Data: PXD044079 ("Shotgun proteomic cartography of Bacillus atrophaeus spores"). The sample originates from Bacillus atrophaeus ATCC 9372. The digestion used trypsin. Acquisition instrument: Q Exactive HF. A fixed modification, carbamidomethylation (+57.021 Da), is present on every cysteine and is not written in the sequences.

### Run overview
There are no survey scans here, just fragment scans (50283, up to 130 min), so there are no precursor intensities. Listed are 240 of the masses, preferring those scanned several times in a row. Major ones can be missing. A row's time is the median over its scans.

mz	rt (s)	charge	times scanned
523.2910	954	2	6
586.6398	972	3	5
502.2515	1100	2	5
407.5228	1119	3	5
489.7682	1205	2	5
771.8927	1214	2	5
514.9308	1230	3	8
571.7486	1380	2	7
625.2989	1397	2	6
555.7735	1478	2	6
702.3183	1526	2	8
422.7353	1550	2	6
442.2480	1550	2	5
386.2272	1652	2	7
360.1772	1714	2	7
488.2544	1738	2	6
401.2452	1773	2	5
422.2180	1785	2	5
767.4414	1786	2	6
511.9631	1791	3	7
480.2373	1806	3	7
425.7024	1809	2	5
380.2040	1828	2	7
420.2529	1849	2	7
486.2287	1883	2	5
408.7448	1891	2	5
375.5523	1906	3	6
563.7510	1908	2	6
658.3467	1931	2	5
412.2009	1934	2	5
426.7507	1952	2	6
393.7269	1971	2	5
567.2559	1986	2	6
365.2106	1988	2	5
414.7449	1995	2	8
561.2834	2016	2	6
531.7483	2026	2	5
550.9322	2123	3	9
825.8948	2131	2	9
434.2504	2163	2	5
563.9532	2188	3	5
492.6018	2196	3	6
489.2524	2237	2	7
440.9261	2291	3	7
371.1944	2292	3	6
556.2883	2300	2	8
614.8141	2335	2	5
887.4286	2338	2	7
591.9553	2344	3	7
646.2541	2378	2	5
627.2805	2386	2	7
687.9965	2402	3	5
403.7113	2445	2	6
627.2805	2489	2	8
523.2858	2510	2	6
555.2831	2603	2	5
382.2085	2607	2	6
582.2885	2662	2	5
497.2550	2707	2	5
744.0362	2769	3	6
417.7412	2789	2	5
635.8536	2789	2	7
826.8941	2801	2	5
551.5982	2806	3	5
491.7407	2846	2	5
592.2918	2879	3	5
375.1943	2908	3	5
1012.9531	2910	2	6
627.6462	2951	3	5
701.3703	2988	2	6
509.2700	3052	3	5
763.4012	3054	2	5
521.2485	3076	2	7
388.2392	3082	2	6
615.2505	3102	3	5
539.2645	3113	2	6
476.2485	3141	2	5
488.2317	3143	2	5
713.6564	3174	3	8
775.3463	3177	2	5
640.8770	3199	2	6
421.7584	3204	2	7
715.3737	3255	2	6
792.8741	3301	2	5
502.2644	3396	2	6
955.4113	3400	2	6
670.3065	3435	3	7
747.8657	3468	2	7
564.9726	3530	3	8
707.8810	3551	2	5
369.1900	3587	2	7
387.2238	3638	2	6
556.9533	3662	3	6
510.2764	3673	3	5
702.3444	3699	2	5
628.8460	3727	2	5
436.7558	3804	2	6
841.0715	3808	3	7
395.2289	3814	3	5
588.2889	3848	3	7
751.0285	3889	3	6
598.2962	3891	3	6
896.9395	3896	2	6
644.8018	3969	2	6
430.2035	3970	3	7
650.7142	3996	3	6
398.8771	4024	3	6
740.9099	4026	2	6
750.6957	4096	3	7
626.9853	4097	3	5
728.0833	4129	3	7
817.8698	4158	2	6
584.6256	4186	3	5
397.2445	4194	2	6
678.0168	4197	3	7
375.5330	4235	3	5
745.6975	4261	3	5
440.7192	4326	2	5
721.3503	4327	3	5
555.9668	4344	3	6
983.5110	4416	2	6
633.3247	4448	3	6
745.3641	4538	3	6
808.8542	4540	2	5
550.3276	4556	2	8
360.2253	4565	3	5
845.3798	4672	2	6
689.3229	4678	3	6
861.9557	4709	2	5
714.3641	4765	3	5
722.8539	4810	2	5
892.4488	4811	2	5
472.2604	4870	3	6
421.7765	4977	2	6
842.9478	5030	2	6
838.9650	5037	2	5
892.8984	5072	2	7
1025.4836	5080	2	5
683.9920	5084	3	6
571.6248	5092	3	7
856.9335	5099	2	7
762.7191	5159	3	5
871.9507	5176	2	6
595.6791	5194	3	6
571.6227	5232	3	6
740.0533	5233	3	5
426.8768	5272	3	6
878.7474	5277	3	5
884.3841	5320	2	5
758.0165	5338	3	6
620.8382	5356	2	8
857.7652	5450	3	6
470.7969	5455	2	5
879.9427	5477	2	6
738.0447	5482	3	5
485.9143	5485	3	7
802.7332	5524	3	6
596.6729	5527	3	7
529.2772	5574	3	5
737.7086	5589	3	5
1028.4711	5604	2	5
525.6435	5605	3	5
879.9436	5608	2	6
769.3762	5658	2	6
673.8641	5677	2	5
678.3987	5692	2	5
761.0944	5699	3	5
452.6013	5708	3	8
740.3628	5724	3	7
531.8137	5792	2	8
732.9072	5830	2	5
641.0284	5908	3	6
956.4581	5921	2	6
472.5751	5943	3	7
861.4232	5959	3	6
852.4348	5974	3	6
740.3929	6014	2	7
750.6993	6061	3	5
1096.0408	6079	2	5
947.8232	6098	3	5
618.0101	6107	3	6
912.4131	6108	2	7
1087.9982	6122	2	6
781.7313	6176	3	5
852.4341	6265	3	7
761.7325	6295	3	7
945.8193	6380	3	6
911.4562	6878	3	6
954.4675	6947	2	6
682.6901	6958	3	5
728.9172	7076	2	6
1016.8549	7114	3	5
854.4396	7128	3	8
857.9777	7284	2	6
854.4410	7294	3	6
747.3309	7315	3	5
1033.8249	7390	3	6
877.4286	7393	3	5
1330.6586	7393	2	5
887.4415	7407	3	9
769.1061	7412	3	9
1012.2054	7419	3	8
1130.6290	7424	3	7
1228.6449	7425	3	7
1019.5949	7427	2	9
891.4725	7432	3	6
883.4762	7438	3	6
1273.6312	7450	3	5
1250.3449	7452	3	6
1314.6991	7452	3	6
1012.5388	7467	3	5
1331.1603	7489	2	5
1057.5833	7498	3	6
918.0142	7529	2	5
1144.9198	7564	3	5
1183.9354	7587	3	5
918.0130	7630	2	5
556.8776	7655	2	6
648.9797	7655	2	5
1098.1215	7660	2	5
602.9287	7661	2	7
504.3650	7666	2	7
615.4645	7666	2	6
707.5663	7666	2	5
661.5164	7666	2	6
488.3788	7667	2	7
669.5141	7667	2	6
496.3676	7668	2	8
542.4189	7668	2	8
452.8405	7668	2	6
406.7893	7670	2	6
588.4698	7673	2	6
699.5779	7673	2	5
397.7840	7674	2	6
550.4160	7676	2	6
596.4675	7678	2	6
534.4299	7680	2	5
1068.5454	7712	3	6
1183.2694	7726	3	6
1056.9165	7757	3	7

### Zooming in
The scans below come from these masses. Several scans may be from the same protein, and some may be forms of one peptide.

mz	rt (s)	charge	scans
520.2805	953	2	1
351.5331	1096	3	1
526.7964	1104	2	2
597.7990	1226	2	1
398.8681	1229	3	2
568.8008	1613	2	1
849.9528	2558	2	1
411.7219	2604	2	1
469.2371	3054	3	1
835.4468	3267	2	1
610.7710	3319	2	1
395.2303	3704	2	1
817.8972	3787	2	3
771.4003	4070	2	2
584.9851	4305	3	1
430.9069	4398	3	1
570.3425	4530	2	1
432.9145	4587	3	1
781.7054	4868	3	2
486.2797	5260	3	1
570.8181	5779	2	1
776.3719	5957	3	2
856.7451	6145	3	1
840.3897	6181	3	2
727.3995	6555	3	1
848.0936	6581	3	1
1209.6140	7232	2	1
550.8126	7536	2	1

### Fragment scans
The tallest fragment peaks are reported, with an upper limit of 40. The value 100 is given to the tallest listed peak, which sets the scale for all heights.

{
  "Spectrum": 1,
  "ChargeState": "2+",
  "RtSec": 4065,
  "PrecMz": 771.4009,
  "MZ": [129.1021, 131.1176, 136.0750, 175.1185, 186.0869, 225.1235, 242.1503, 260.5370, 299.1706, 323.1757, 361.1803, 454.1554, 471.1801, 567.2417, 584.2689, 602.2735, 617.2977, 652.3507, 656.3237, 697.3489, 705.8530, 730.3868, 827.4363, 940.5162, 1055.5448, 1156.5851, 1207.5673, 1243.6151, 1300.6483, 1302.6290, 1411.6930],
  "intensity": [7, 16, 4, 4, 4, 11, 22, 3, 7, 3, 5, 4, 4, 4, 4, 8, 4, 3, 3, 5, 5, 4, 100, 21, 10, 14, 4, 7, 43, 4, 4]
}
Potential peptides:
1) LQGSTDIPLNAAGER (confidence 99%)
Source protein: Phosphatase (BATR1942_02790, A0ABN3Z8K2)
Labelled peaks: 175.12 y1+; 186.09 int. QG; 225.12 b2-NH3+; 242.15 b2+; 299.17 b3+; 361.18 y3+; 584.27 b6-H2O+; 602.27 b6+; 617.30 y6+; 697.35 b7-H2O+; 705.85 y14-H2O++; 730.39 y7+; 827.44 y8+; 940.52 y9+; 1055.54 y10+; 1156.59 y11+; 1243.62 y12+; 1300.65 y13+; 1411.69 y14-NH3+

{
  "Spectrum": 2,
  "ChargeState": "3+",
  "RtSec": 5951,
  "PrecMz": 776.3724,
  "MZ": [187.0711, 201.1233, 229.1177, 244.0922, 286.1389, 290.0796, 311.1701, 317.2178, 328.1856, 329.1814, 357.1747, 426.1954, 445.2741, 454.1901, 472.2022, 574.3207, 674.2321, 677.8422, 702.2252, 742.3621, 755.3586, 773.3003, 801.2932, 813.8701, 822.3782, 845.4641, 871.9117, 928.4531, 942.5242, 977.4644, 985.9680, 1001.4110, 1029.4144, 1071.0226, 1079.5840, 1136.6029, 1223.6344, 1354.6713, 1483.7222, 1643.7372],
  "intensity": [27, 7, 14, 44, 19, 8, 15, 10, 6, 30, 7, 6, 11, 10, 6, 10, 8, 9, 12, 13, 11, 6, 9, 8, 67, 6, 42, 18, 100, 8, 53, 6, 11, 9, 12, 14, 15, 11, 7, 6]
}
Potential peptides:
1) GEGIDLVCEMSGHPSAIEQGLK (confidence 99%)
Source protein: L-threonine 3-dehydrogenase (tdh, A0ABM5LWF4)
Labelled peaks: 187.07 b2+; 201.12 int. ID-CO; 229.12 int. ID; 244.09 b3+; 286.14 int. GID; 290.08 int. CE; 317.22 y3+; 328.19 int. DLV; 329.18 a4+; 357.17 b4+; 445.27 y4+; 454.19 b5-H2O+; 472.20 b5+; 574.32 y5+; 677.84 y13++; 742.36 y14++; 813.87 y15-NH3++; 822.38 y15++; 845.46 y8+; 871.91 y16++; 928.45 y17++; 942.52 y9+; 985.97 y18++; 1071.02 y20++; 1079.58 y10+; 1136.60 y11+; 1223.63 y12+; 1354.67 y13+; 1483.72 y14+; 1643.74 y15+

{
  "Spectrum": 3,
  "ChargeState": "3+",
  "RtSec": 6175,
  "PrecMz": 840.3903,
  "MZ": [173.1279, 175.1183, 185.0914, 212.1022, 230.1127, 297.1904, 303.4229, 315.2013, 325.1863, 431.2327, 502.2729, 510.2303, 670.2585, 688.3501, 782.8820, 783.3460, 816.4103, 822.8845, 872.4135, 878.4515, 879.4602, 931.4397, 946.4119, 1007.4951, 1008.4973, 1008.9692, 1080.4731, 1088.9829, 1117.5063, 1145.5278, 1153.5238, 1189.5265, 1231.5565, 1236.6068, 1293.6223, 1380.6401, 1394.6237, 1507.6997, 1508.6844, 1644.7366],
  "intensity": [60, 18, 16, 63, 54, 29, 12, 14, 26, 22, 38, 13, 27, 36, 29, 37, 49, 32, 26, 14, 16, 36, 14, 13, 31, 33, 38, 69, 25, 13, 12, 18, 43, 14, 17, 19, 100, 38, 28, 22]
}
Potential peptides:
1) AASICGTDVHIYNWDQWAQQR (confidence 99%)
Source protein: L-threonine 3-dehydrogenase (tdh, A0ABM5LWF4)
Labelled peaks: 175.12 y1+; 212.10 b3-H2O+; 230.11 b3+; 325.19 b4-H2O+; 431.23 y3+; 502.27 y4+; 688.35 y5+; 816.41 y6+; 822.88 y12++; 872.41 y13++; 931.44 y7+; 1008.97 y16++; 1080.47 y17-NH3++; 1088.98 y17++; 1117.51 y8+; 1145.53 y18++; 1231.56 y9+; 1394.62 y10+; 1507.70 y11+; 1644.74 y12+

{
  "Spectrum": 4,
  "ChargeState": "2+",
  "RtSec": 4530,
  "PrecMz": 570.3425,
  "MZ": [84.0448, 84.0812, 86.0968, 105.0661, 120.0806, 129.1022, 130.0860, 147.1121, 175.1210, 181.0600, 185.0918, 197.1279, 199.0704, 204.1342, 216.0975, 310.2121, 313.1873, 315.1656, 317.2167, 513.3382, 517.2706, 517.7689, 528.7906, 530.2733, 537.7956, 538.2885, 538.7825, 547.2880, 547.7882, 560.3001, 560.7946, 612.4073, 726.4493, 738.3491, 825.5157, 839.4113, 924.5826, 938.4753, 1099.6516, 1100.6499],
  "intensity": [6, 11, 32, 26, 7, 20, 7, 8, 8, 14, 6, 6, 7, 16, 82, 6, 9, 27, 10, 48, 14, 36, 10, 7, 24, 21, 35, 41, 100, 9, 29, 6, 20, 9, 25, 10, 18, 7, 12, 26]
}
Potential peptides:
1) SQVVNVPVIGK (confidence 99%)
Source protein: LexA repressor (lexA, A0ABM5LXG6)
Labelled peaks: 84.04 imm. Q-NH3; 84.08 imm. K-NH3; 86.10 imm. L/I; 129.10 y1-H2O+; 130.09 y1-NH3+; 147.11 y1+; 199.07 b2-NH3+; 204.13 y2+; 216.10 b2+; 310.21 int. PVI; 313.19 int. VVN; 315.17 b3+; 317.22 y3+; 513.34 y5+; 612.41 y6+; 726.45 y7+; 825.52 y8+; 924.58 y9+

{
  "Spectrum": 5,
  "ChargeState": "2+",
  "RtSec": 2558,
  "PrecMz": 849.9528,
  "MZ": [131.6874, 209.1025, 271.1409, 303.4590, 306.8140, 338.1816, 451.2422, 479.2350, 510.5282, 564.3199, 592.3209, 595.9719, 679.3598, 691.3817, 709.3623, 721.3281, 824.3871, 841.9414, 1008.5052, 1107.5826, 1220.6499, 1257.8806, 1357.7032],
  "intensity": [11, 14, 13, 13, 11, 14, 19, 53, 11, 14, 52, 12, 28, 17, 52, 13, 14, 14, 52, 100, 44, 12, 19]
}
Potential peptides:
1) AAGAAHIVAIDKNEYR (confidence 99%)
Source protein: L-threonine 3-dehydrogenase (tdh, A0ABM5LWF4)
Labelled peaks: 209.10 int. AH; 271.14 b4+; 338.18 y2+; 451.24 a6+; 479.24 b6+; 564.32 a7+; 592.32 b7+; 679.36 y11++; 691.38 b8+; 709.36 y5+; 824.39 y6+; 1008.51 y8+; 1107.58 y9+; 1220.65 y10+; 1357.70 y11+

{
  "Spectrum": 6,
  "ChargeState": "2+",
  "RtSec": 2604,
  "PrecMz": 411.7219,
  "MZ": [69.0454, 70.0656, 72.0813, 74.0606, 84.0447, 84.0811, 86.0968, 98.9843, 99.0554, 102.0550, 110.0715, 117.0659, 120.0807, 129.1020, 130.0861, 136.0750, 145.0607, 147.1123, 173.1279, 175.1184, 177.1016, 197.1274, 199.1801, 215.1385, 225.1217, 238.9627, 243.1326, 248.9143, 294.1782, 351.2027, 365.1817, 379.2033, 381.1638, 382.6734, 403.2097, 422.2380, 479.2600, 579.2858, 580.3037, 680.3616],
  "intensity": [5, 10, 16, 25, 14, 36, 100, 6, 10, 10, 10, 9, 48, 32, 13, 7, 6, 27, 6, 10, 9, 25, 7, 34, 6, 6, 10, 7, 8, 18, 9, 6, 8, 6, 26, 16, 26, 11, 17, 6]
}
Potential peptides:
1) ELTGAGFK (confidence 99%)
Source protein: YphP (BATR1942_08780, A0ABM5LXP6)
Labelled peaks: 74.06 imm. T; 84.04 imm. E-H2O; 84.08 imm. K-NH3; 86.10 imm. L/I; 102.06 a1+; 120.08 imm. F; 129.10 y1-H2O+; 130.09 y1-NH3+; 147.11 y1+; 215.14 a2+; 225.12 b2-H2O+; 243.13 b2+; 294.18 y2+; 351.20 y3+; 403.21 precursor-NH3++; 422.24 y4+; 479.26 y5+; 580.30 y6+

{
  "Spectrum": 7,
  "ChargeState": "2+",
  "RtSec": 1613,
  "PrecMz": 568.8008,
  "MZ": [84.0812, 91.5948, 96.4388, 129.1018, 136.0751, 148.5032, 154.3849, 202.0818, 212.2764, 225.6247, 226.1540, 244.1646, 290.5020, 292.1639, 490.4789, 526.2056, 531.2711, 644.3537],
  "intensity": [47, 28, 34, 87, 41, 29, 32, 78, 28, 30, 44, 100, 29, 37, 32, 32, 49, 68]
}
Potential peptides:
1) SNYKIGETPK (confidence 90%)
Source protein: Response regulator aspartate phosphatase (BATR1942_09930, A0ABN3ZBF2)
Labelled peaks: 84.08 imm. K-NH3; 129.10 y1-H2O+; 136.08 imm. Y; 202.08 b2+; 226.15 y2-H2O+; 244.16 y2+; 292.16 int. YK; 531.27 y5+; 644.35 y6+

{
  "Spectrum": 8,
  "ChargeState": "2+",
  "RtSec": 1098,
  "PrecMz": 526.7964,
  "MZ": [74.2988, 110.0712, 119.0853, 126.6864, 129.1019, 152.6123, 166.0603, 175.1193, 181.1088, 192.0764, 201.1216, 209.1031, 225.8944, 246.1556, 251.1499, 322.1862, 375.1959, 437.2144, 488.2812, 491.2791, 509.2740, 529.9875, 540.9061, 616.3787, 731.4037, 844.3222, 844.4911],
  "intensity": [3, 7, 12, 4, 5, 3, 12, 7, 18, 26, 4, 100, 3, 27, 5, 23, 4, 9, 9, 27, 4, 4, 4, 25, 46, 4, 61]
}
Potential peptides:
1) AHIDKLEAR (confidence 99%)
Source protein: Response regulator aspartate phosphatase (BATR1942_09930, A0ABN3ZBF2)
Labelled peaks: 110.07 imm. H; 175.12 y1+; 181.11 a2+; 209.10 b2+; 246.16 y2+; 251.15 int. HI; 322.19 b3+; 375.20 y3+; 437.21 b4+; 488.28 y4+; 491.28 y8++; 616.38 y5+; 731.40 y6+; 844.49 y7+

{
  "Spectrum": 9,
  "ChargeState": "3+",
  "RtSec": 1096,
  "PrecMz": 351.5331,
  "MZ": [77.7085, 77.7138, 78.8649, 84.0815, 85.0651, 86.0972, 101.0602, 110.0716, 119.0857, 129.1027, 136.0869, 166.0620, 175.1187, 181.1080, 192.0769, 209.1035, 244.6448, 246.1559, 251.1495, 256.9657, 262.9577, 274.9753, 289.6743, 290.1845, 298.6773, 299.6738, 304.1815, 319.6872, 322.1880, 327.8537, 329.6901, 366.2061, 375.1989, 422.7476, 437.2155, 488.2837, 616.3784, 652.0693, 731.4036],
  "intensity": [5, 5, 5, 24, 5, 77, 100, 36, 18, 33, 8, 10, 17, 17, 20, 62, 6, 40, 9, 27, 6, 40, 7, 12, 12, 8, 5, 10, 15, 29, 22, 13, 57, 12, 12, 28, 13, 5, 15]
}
The same neutral mass as scan 8, at another charge and at about the same time. Shared peaks include that scan's b3+, b4+, y1+, y2+, y3+, y4+, y5+ and y6+.
Potential peptides:
1) AHIDKLEAR (confidence 99%)
Source protein: Response regulator aspartate phosphatase (BATR1942_09930, A0ABN3ZBF2)
Labelled peaks: 84.08 imm. K-NH3; 86.10 imm. L/I; 110.07 imm. H; 175.12 y1+; 181.11 a2+; 209.10 b2+; 244.64 y4++; 246.16 y2+; 251.15 int. HI; 322.19 b3+; 327.85 y8+++; 366.21 y6++; 375.20 y3+; 422.75 y7++; 437.22 b4+; 488.28 y4+; 616.38 y5+; 731.40 y6+

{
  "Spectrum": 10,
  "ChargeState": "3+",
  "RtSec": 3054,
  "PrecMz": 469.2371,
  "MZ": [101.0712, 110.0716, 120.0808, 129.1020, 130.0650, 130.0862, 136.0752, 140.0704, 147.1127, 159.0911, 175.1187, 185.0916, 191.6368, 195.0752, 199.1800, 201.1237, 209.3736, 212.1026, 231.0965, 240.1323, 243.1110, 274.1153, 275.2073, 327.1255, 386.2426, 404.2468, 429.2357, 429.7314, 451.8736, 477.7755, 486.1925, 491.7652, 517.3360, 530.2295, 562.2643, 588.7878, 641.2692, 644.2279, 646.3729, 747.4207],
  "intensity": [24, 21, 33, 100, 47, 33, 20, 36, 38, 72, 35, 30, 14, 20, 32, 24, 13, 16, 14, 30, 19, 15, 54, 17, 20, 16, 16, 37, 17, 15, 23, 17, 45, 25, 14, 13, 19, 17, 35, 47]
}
Potential peptides:
1) QTDWQTEIEKK (confidence 99%)
Source protein: DUF86 domain-containing protein (BATR1942_13975, A0ABM5M0P5)
Labelled peaks: 101.07 a1+; 129.10 y1-H2O+; 130.09 y1-NH3+; 147.11 y1+; 159.09 imm. W; 212.10 b2-H2O+; 231.10 int. TE; 275.21 y2+; 327.13 b3-H2O+; 386.24 y3-H2O+; 404.25 y3+; 429.24 y7-H2O++; 429.73 y7-NH3++; 517.34 y4+; 588.79 y9++; 641.27 b5-H2O+; 646.37 y5+; 747.42 y6+

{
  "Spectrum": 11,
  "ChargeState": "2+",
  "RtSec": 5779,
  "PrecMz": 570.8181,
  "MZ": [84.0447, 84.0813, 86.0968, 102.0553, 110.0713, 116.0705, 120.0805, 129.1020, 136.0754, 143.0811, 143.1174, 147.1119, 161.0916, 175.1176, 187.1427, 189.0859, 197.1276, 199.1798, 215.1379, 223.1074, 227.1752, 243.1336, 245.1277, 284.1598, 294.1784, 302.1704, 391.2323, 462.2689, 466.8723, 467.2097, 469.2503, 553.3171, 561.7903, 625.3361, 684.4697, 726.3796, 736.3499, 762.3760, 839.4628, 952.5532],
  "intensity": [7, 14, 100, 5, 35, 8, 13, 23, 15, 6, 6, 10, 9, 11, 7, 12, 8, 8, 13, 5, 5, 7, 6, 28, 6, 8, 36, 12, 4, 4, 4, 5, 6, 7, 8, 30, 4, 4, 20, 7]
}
Potential peptides:
1) STLLTYAPFK (confidence 99%)
Source protein: IolR (BATR1942_17895, A0ABM5M347)
Labelled peaks: 84.08 imm. K-NH3; 86.10 imm. L/I; 120.08 imm. F; 129.10 y1-H2O+; 136.08 imm. Y; 147.11 y1+; 161.09 a2+; 187.14 int. TL-CO; 189.09 b2+; 197.13 int. TL-H2O; 199.18 int. LL-CO; 215.14 int. TL; 227.18 int. LL; 245.13 int. PF; 284.16 b3-H2O+; 294.18 y2+; 302.17 b3+; 391.23 y3+; 462.27 y4+; 625.34 y5+; 726.38 y6+; 839.46 y7+; 952.55 y8+

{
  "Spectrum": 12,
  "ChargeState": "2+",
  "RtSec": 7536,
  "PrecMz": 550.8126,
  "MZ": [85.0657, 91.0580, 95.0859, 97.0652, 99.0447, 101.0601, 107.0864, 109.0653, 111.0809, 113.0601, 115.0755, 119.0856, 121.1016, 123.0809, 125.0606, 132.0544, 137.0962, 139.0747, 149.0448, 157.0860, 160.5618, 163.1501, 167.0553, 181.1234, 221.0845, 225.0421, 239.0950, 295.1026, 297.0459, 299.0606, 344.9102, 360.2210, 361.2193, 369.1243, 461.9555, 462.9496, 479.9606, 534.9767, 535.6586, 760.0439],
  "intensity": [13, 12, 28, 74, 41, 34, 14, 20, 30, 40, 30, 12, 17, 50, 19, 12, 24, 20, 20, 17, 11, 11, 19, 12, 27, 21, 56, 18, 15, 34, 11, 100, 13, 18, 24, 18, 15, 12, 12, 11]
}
Potential peptides: unassigned

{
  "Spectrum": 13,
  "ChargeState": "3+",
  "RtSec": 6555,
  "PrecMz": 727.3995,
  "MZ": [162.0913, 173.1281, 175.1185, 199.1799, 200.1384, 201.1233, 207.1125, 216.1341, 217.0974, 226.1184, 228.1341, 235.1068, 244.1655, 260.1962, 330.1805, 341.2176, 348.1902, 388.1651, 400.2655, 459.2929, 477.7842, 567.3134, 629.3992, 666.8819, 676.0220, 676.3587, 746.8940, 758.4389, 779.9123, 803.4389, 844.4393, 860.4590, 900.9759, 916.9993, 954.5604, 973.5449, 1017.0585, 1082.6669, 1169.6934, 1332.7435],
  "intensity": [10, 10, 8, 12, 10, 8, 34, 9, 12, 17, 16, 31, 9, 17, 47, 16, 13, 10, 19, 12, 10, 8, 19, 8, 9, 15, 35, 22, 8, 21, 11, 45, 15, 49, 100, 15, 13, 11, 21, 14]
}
Potential peptides:
1) FSILNLCYSKPVEGLAQIK (confidence 99%)
Source protein: Response regulator aspartate phosphatase (BATR1942_09930, A0ABN3ZBF2)
Labelled peaks: 173.13 int. SI-CO; 200.14 int. LN-CO; 201.12 int. SI; 207.11 a2+; 216.13 int. SK; 217.10 b2-H2O+; 228.13 int. LN; 235.11 b2+; 260.20 y2+; 330.18 b3-H2O+; 341.22 int. ILN; 348.19 b3+; 388.17 int. NLC; 459.29 y4+; 477.78 y9++; 567.31 int. PVEGLA; 629.40 y6+; 666.88 y12++; 746.89 y13++; 758.44 y7+; 803.44 y14++; 860.46 y15++; 917.00 y16++; 954.56 y9+; 973.54 y17++; 1017.06 y18++; 1082.67 y10+; 1169.69 y11+; 1332.74 y12+

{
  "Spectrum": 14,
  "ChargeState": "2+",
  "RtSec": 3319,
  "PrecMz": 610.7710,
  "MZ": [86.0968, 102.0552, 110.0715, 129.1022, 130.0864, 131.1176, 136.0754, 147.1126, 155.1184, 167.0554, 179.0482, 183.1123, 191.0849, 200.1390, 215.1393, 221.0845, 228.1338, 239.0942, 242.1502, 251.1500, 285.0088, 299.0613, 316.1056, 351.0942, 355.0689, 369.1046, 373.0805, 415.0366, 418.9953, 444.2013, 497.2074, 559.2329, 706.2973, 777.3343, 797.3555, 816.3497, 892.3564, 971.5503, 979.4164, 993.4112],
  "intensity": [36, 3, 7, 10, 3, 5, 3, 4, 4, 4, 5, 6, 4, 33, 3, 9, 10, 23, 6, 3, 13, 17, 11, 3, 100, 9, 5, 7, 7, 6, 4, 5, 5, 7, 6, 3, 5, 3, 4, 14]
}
Potential peptides:
1) NLTDAFDKHC (confidence 99%)
Source protein: YphP (BATR1942_08780, A0ABM5LXP6)
Labelled peaks: 86.10 imm. L/I; 110.07 imm. H; 179.05 y1+; 200.14 a2+; 228.13 b2+; 316.11 y2+; 444.20 b4+; 497.21 y8++; 559.23 y4+; 706.30 y5+; 777.33 b7+; 892.36 y7+; 993.41 y8+

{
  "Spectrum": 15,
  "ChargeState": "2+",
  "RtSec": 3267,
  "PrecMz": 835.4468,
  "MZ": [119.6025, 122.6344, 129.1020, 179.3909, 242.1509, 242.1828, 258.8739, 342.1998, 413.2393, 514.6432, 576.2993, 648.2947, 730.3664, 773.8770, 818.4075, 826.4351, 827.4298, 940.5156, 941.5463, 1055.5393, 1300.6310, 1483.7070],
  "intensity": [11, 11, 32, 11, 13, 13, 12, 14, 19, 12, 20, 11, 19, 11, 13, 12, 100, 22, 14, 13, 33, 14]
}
Against scan 1, the neutral mass is about 128.09 Da heavier. Shared peaks include that scan's y8+, y10+ and y13+. Moved by the same mass: that scan's b6+ to 730.37 (b7+ here).
Potential peptides:
1) KLQGSTDIPLNAAGER (confidence 90%)
Source protein: Phosphatase (BATR1942_02790, A0ABN3Z8K2)
Labelled peaks: 242.18 b2+; 730.37 b7+; 826.44 precursor-H2O++; 827.43 y8+; 940.52 b9+; 1055.54 y10+; 1300.63 y13+

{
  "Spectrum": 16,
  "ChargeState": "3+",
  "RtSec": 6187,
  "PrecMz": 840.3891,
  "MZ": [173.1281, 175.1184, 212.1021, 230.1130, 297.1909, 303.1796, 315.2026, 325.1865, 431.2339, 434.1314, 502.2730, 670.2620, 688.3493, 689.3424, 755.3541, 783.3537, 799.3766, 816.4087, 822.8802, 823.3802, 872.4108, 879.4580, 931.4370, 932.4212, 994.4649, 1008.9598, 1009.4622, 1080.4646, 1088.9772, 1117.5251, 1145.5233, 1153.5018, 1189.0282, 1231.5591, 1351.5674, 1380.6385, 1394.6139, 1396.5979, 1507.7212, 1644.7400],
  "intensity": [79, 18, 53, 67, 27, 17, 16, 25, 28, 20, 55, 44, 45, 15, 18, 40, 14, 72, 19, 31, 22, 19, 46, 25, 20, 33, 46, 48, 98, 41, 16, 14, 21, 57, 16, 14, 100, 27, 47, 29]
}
Same precursor as scan 3 and at about the same time. The peaks in common include that scan's y10+, y11+, y12+, y12++, y13++, y16++, y17++ and y18++.
Potential peptides:
1) AASICGTDVHIYNWDQWAQQR (confidence 99%)
Source protein: L-threonine 3-dehydrogenase (tdh, A0ABM5LWF4)
Labelled peaks: 175.12 y1+; 212.10 b3-H2O+; 230.11 b3+; 303.18 y2+; 325.19 b4-H2O+; 431.23 y3+; 434.13 int. CGTD; 502.27 y4+; 688.35 y5+; 799.38 y6-NH3+; 816.41 y6+; 822.88 y12++; 823.38 y12++ 13C; 872.41 y13++; 931.44 y7+; 1008.96 y16++; 1009.46 b17++; 1080.46 y17-NH3++; 1088.98 y17++; 1117.53 y8+; 1145.52 y18++; 1189.03 y19++; 1231.56 y9+; 1394.61 y10+; 1507.72 y11+; 1644.74 y12+

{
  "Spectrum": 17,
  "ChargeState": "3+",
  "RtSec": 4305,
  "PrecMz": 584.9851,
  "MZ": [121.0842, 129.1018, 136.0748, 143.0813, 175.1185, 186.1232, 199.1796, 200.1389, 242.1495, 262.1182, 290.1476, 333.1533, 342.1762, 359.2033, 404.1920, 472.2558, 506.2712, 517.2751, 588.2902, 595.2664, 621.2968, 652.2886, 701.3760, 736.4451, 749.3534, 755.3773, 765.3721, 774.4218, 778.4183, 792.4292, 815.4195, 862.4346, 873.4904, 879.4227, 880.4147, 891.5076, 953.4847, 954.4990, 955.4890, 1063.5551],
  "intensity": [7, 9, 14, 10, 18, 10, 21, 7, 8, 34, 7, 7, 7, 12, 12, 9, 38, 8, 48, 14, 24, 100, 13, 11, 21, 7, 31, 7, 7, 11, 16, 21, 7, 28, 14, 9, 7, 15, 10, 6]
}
Potential peptides:
1) LIQAHQTVLQDFPSR (confidence 99%)
Source protein: DUF86 domain-containing protein (BATR1942_13975, A0ABM5M0P5)
Labelled peaks: 175.12 y1+; 199.18 a2+; 342.18 y3-NH3+; 359.20 y3+; 472.26 y8-H2O++; 506.27 y4+; 621.30 y5+; 749.35 y6+; 755.38 y13-NH3++; 774.42 b7-H2O+; 792.43 b7+; 862.43 y7+; 873.49 b8-H2O+; 891.51 b8+

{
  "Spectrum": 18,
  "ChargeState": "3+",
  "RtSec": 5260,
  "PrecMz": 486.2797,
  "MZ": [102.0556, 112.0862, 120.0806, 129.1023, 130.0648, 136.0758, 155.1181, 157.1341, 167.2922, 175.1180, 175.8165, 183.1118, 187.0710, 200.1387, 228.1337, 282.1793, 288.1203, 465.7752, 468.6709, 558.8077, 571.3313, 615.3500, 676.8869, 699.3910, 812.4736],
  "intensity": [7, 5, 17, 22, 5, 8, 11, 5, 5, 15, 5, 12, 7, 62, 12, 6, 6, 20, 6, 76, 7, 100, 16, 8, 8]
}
Potential peptides:
1) NLIGETIQSIGRR (confidence 90%)
Source protein: Formamidopyrimidine-DNA glycosylase (mutM, A0ABM5LZP0)
Labelled peaks: 102.06 imm. E; 112.09 imm. R-NH3; 175.12 y1+; 187.07 int. GE; 200.14 a2+; 228.13 b2+; 288.12 int. GET; 465.78 y8++; 558.81 y10++; 571.33 y5-NH3+; 615.35 y11++; 699.39 y6-NH3+; 812.47 y7-NH3+

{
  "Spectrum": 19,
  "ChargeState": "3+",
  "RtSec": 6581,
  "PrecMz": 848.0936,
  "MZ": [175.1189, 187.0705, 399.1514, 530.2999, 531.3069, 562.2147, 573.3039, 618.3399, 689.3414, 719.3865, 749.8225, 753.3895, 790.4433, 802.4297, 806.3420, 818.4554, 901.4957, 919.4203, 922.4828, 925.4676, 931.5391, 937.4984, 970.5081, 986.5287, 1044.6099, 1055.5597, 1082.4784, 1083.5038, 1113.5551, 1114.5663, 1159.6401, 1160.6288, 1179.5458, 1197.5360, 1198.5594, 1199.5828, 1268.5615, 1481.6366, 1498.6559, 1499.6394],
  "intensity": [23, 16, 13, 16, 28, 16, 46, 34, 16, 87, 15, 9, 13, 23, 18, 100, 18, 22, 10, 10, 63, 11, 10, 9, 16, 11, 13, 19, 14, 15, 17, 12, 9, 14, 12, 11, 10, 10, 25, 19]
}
Potential peptides:
1) ETGEYLKDFNWDIIVTSPMKR (confidence 99%)
Source protein: Phosphatase (BATR1942_02790, A0ABN3Z8K2)
Labelled peaks: 175.12 y1+; 187.07 int. GE; 399.15 b4-H2O+; 531.31 y4+; 562.21 b5-H2O+; 618.34 y5+; 719.39 y6+; 749.82 b12++; 818.46 y7+; 919.42 b8-NH3+; 925.47 y15++; 931.54 y8+; 1044.61 y9+; 1083.50 b9+; 1159.64 y10+; 1179.55 b10-H2O+; 1197.54 b10+; 1481.64 b12-NH3+; 1498.66 b12+

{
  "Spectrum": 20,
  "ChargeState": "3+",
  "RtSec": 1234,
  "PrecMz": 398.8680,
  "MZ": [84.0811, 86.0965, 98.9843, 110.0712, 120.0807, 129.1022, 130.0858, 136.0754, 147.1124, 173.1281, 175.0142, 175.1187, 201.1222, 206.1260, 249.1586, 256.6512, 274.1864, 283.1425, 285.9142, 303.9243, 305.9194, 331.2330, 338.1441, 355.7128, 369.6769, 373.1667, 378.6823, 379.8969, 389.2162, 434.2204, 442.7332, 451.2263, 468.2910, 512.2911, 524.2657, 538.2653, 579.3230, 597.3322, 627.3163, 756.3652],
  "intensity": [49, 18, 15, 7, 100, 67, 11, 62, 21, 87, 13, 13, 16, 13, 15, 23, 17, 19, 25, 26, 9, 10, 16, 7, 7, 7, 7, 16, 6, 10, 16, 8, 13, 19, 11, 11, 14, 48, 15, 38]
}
Potential peptides:
1) FYKEDTHVR (confidence 99%)
Source protein: LexA repressor (lexA, A0ABM5LXG6)
Labelled peaks: 84.08 imm. K-NH3; 110.07 imm. H; 120.08 imm. F; 136.08 imm. Y; 175.12 y1+; 206.13 y3++; 256.65 y4++; 274.19 y2+; 283.14 a2+; 369.68 y6-H2O++; 378.68 y6++; 434.22 y7-NH3++; 442.73 y7++; 512.29 y4+; 524.27 y8++; 627.32 y5+; 756.37 y6+

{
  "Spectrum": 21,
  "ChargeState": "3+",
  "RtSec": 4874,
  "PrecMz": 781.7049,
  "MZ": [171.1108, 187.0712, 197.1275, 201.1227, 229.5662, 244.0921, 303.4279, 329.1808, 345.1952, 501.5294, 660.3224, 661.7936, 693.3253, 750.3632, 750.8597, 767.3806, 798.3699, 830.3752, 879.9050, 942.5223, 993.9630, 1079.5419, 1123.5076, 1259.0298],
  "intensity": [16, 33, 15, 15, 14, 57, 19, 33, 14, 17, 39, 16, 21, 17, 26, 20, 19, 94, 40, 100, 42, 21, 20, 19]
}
Compared with scan 2, this peptide measures about 16.00 Da heavier. The peaks in common include scan 2's b2+, b3+ and y9+. Shifted by that mass, divided by the ion's charge: scan 2's y14++ to 750.36, y15++ to 830.38, y16++ to 879.91, y18++ to 993.96.
Potential peptides:
1) GEGIDLVCEM[Oxidation]SGHPSAIEQGLK (confidence 90%)
Source protein: L-threonine 3-dehydrogenase (tdh, A0ABM5LWF4)
Labelled peaks: 171.11 int. GI; 187.07 b2+; 244.09 b3+; 750.36 y14++; 750.86 y14++ 13C; 798.37 y15-CH4SO++; 830.38 y15++; 879.91 y16++; 942.52 y9+; 993.96 y18++

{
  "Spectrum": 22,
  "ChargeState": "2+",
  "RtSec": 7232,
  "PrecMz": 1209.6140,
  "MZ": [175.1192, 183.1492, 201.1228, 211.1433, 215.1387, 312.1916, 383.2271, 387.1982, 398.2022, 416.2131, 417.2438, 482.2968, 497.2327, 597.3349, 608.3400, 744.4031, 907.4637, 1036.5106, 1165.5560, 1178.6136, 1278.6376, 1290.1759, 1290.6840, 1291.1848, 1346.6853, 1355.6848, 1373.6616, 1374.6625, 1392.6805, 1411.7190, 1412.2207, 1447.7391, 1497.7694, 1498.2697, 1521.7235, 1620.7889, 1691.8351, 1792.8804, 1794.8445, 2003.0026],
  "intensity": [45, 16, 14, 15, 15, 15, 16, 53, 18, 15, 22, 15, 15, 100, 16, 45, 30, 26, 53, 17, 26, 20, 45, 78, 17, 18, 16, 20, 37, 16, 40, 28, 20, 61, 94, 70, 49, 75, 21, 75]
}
Potential peptides:
1) VTAGSPITAVENIEEYFPLPDR (confidence 99%)
Source protein: LexA repressor (lexA, A0ABM5LXG6)
Labelled peaks: 175.12 y1+; 183.15 int. PI-CO; 201.12 b2+; 211.14 int. PI; 215.14 int. IT; 312.19 int. PIT; 383.23 int. PITA; 387.20 y3+; 398.20 b5-H2O+; 416.21 b5+; 482.30 int. PITAV; 597.33 y5+; 608.34 b7-H2O+; 744.40 y6+; 907.46 y7+; 1036.51 y8+; 1165.56 y9+; 1278.64 y10+; 1374.66 y11-H2O+; 1392.68 y11+; 1521.72 y12+; 1620.79 y13+; 1691.84 y14+; 1792.88 y15+; 2003.00 y17+

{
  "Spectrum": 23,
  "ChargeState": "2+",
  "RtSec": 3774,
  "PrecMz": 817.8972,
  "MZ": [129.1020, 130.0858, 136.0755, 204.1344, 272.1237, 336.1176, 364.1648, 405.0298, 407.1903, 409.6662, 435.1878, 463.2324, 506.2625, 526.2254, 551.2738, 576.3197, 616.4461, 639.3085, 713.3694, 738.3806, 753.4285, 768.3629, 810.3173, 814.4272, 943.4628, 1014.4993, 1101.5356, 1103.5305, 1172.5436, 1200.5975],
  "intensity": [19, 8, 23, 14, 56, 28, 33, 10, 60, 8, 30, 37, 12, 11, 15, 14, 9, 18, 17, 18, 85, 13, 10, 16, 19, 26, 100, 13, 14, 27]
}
Potential peptides:
1) VGDYVSAETHIVCGK (confidence 99%)
Source protein: L-threonine 3-dehydrogenase (tdh, A0ABM5LWF4)
Labelled peaks: 129.10 a2+; 130.09 y1-NH3+; 136.08 imm. Y; 204.13 y2+; 272.12 b3+; 336.12 int. GDY; 364.16 y3+; 407.19 a4+; 435.19 b4+; 463.23 y4+; 551.27 y10++; 576.32 y5+; 713.37 y6+; 768.36 y14++; 814.43 y7+; 943.46 y8+; 1014.50 y9+; 1101.54 y10+; 1172.54 b11+; 1200.60 y11+

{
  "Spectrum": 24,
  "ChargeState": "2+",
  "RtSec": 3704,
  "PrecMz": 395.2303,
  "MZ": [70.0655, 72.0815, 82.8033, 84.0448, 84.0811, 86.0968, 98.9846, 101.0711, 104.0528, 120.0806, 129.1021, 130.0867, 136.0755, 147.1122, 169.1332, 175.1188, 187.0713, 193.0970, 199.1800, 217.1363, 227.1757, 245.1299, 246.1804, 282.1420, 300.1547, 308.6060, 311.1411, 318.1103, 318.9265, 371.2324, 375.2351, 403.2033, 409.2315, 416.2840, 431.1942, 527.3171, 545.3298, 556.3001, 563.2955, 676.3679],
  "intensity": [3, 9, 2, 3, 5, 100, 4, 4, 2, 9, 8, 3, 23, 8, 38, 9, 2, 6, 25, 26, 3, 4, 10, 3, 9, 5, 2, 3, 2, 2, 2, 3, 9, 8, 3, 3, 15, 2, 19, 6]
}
Potential peptides:
1) LMEGLVK (confidence 99%)
Source protein: Phosphatase (BATR1942_02790, A0ABN3Z8K2)
Labelled peaks: 72.08 imm. V; 84.04 imm. E-H2O; 84.08 imm. K-NH3; 86.10 imm. L/I; 104.05 imm. M; 129.10 y1-H2O+; 130.09 y1-NH3+; 147.11 y1+; 187.07 int. EG; 217.14 a2+; 245.13 b2+; 246.18 y2+; 282.14 int. EGL-H2O; 300.15 int. EGL; 318.11 int. MEG; 416.28 y4+; 431.19 b4+; 527.32 y5-H2O+; 545.33 y5+; 676.37 y6+

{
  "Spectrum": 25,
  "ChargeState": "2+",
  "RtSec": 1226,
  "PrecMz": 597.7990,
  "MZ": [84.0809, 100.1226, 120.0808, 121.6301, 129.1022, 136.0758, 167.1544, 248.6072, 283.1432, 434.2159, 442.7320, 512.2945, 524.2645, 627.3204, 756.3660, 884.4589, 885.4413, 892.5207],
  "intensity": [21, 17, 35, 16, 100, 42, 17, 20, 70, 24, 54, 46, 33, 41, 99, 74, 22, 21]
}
The same neutral mass as scan 20, in a different charge state and at about the same time. Recurring here: scan 20's y4+, y5+, y6+, y7++ and y8++.
Potential peptides:
1) FYKEDTHVR (confidence 99%)
Source protein: LexA repressor (lexA, A0ABM5LXG6)
Labelled peaks: 84.08 imm. K-NH3; 120.08 imm. F; 136.08 imm. Y; 283.14 a2+; 434.22 y7-NH3++; 442.73 y7++; 512.29 y4+; 524.26 y8++; 627.32 y5+; 756.37 y6+; 884.46 y7+

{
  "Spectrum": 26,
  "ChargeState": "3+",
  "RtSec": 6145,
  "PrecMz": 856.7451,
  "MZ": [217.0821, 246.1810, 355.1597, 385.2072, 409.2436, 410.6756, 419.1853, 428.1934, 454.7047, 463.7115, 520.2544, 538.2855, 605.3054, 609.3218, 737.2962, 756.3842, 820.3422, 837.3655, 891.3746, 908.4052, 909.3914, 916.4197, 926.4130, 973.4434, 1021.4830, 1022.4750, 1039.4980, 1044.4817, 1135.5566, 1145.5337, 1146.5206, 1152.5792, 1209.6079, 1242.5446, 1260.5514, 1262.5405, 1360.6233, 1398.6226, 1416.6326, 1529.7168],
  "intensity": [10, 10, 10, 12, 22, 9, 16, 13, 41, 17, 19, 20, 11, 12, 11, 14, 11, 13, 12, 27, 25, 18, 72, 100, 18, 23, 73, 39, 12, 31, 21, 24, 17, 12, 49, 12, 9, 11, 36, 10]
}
Potential peptides:
1) QHVCTQTAIIGVDTAGCFAEYVK (confidence 99%)
Source protein: L-threonine 3-dehydrogenase (tdh, A0ABM5LWF4)
Labelled peaks: 217.08 int. DT; 246.18 y2+; 385.21 int. IGVD; 409.24 y3+; 419.19 b7-H2O++; 428.19 b7++; 454.70 b8-H2O++; 463.71 b8++; 520.25 b9++; 538.29 y4+; 605.31 b11++; 609.32 y5+; 737.30 b6-NH3+; 756.38 y6+; 837.37 b7-H2O+; 908.41 b8-H2O+; 909.39 b8-NH3+; 916.42 y7+; 926.41 b8+; 973.44 y8+; 1021.48 b9-H2O+; 1022.48 b9-NH3+; 1039.50 b9+; 1044.48 y9+; 1135.56 b10-NH3+; 1145.53 y10+; 1152.58 b10+; 1209.61 b11+; 1242.54 y11-H2O+; 1260.55 y11+; 1398.62 y13-H2O+; 1416.63 y13+; 1529.72 y14+

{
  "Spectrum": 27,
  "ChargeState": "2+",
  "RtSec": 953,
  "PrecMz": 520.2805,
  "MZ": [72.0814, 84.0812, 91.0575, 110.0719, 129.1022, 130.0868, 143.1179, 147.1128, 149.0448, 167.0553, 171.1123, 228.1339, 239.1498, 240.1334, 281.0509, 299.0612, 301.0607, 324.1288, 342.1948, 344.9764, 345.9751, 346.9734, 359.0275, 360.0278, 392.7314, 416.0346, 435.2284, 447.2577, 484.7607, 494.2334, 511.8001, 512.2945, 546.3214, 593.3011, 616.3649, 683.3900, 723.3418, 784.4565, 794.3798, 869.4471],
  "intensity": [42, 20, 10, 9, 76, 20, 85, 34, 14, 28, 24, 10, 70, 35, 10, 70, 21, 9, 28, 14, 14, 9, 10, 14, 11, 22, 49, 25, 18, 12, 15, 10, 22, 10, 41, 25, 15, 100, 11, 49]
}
Potential peptides:
1) AVGEHVSNVK (confidence 99%)
Source protein: L-threonine 3-dehydrogenase (tdh, A0ABM5LWF4)
Labelled peaks: 72.08 imm. V; 84.08 imm. K-NH3; 110.07 imm. H; 129.10 y1-H2O+; 130.09 y1-NH3+; 143.12 a2+; 147.11 y1+; 171.11 b2+; 228.13 b3+; 324.13 int. GEH; 342.19 y6++; 435.23 y8++; 447.26 y4+; 484.76 y9++; 494.23 b5+; 546.32 y5+; 593.30 b6+; 683.39 y6+; 794.38 b8+; 869.45 y8+

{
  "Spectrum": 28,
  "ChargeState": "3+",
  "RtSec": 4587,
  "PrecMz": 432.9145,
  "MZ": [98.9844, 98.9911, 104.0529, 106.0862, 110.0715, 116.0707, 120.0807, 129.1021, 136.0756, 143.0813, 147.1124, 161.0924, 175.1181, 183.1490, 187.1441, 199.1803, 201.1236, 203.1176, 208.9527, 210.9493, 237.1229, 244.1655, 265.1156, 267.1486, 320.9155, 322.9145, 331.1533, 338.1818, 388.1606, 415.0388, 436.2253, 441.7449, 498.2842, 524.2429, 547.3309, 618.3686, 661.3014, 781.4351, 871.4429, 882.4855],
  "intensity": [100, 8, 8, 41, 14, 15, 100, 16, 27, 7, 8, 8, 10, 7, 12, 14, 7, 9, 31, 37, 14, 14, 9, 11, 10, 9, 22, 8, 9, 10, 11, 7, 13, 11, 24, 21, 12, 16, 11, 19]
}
Against scan 11, the neutral mass is about 156.10 Da heavier. Moved by the same mass: scan 11's y3+ to 547.33 (y4+ here), y4+ to 618.37 (y5+ here), y5+ to 781.44 (y6+ here), y6+ to 882.49 (y7+ here).
Potential peptides:
1) STLLTYAPFKR (confidence 98%)
Source protein: IolR (BATR1942_17895, A0ABM5M347)
Labelled peaks: 120.08 imm. F; 136.08 imm. Y; 161.09 a2+; 175.12 y1+; 441.74 y7++; 498.28 y8++; 547.33 y4+; 618.37 y5+; 781.44 y6+; 882.49 y7+

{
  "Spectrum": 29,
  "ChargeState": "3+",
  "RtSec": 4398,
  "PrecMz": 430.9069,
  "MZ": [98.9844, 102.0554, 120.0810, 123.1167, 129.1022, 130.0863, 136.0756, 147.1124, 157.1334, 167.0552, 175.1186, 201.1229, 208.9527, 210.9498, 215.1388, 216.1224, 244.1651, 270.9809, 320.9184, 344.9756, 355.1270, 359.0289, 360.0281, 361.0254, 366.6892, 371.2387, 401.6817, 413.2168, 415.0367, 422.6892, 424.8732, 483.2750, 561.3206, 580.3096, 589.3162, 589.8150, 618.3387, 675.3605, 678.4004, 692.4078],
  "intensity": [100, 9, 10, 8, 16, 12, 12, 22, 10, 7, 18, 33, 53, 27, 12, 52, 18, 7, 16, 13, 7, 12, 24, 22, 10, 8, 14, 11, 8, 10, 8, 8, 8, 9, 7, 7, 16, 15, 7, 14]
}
Potential peptides:
1) IEENIFRLEK (confidence 90%)
Source protein: YtmB (BATR1942_13070, A0ABM5M068)
Labelled peaks: 102.06 imm. E; 120.08 imm. F; 129.10 y1-H2O+; 130.09 y1-NH3+; 147.11 y1+; 215.14 a2+; 580.31 y9-H2O++; 589.32 y9++; 589.82 y9++ 13C; 692.41 y5+

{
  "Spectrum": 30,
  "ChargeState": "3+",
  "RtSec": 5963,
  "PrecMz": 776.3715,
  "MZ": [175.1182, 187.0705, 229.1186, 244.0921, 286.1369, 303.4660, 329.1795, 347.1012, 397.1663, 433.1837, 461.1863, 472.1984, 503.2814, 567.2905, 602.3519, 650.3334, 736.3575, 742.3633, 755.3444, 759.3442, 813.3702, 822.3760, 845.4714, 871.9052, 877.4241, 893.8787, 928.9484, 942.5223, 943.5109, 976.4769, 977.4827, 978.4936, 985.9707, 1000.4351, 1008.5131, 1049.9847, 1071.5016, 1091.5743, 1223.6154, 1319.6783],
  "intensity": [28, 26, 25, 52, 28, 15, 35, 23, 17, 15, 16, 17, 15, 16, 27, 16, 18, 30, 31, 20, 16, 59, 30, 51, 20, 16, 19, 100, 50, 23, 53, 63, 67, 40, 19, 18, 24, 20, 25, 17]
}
Same precursor as scan 2 and at about the same time. Recurring here: scan 2's b5+, y8+, y9+, y12+, y14++, y15++, y16++ and y18++.
Potential peptides:
1) GEGIDLVCEMSGHPSAIEQGLK (confidence 90%)
Source protein: L-threonine 3-dehydrogenase (tdh, A0ABM5LWF4)
Labelled peaks: 187.07 b2+; 244.09 b3+; 286.14 int. GID; 472.20 b5+; 742.36 y14++; 813.37 y15-H2O++; 822.38 y15++; 845.47 y8+; 871.91 y16++; 942.52 y9+; 985.97 y18++; 1223.62 y12+

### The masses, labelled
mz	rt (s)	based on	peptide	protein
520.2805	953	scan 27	AVGEHVSNVK	tdh
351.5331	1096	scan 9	AHIDKLEAR	Response regulator aspartate phosphatase (A0ABN3ZBF2)
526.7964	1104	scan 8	AHIDKLEAR	Response regulator aspartate phosphatase (A0ABN3ZBF2)
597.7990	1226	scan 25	FYKEDTHVR	lexA
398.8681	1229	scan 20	FYKEDTHVR	lexA
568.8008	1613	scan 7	SNYKIGETPK	Response regulator aspartate phosphatase (A0ABN3ZBF2)
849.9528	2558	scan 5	AAGAAHIVAIDKNEYR	tdh
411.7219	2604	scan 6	ELTGAGFK	YphP (A0ABM5LXP6)
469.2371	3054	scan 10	QTDWQTEIEKK	DUF86 domain-containing protein (A0ABM5M0P5)
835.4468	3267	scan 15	KLQGSTDIPLNAAGER	Phosphatase (A0ABN3Z8K2)
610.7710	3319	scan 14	NLTDAFDKHC	YphP (A0ABM5LXP6)
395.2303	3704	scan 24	LMEGLVK	Phosphatase (A0ABN3Z8K2)
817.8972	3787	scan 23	VGDYVSAETHIVCGK	tdh
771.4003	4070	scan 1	LQGSTDIPLNAAGER	Phosphatase (A0ABN3Z8K2)
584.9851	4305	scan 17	LIQAHQTVLQDFPSR	DUF86 domain-containing protein (A0ABM5M0P5)
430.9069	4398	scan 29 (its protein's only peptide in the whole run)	IEENIFRLEK	YtmB (A0ABM5M068) (rests on one peptide)
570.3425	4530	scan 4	SQVVNVPVIGK	lexA
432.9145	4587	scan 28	STLLTYAPFKR	IolR (A0ABM5M347)
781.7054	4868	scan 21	GEGIDLVCEM[Oxidation]SGHPSAIEQGLK	tdh
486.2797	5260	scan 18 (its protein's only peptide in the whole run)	NLIGETIQSIGRR	mutM (rests on one peptide)
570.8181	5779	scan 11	STLLTYAPFK	IolR (A0ABM5M347)
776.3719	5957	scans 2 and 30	GEGIDLVCEMSGHPSAIEQGLK	tdh
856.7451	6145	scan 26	QHVCTQTAIIGVDTAGCFAEYVK	tdh
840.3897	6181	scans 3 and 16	AASICGTDVHIYNWDQWAQQR	tdh
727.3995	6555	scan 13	FSILNLCYSKPVEGLAQIK	Response regulator aspartate phosphatase (A0ABN3ZBF2)
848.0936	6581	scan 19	ETGEYLKDFNWDIIVTSPMKR	Phosphatase (A0ABN3Z8K2)
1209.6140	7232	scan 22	VTAGSPITAVENIEEYFPLPDR	lexA
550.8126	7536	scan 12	unknown	-

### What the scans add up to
- Scans 1, 15, 19 and 24: 4 peptides of Phosphatase (BATR1942_02790, A0ABN3Z8K2). These scans cover residues 19-34, 38-58 and 118-124 of its 192 residues.
- Scans 2, 3, 5, 16, 21, 23, 26, 27 and 30: 6 peptides of L-threonine 3-dehydrogenase (tdh, A0ABM5LWF4). These scans cover residues 39-59, 76-100, 109-131, 190-205 and 235-256 of its 347 residues.
- Scans 4, 20, 22 and 25: 3 peptides of LexA repressor (lexA, A0ABM5LXG6). These scans cover residues 79-111 and 168-176 of its 206 residues.
- Scans 6 and 14: 2 peptides of YphP (BATR1942_08780, A0ABM5LXP6). These scans cover residues 19-26 and 135-144 of its 144 residues.
- Scans 7, 8, 9 and 13: 3 peptides of Response regulator aspartate phosphatase (BATR1942_09930, A0ABN3ZBF2). These scans cover residues 258-267 and 291-318 of its 363 residues.
- Scans 10 and 17: 2 peptides of DUF86 domain-containing protein (BATR1942_13975, A0ABM5M0P5). These scans cover residues 26-36 and 114-128 of its 144 residues.
- Scans 11 and 28: 2 peptides of IolR (BATR1942_17895, A0ABM5M347). These scans cover residues 213-223 of its 253 residues.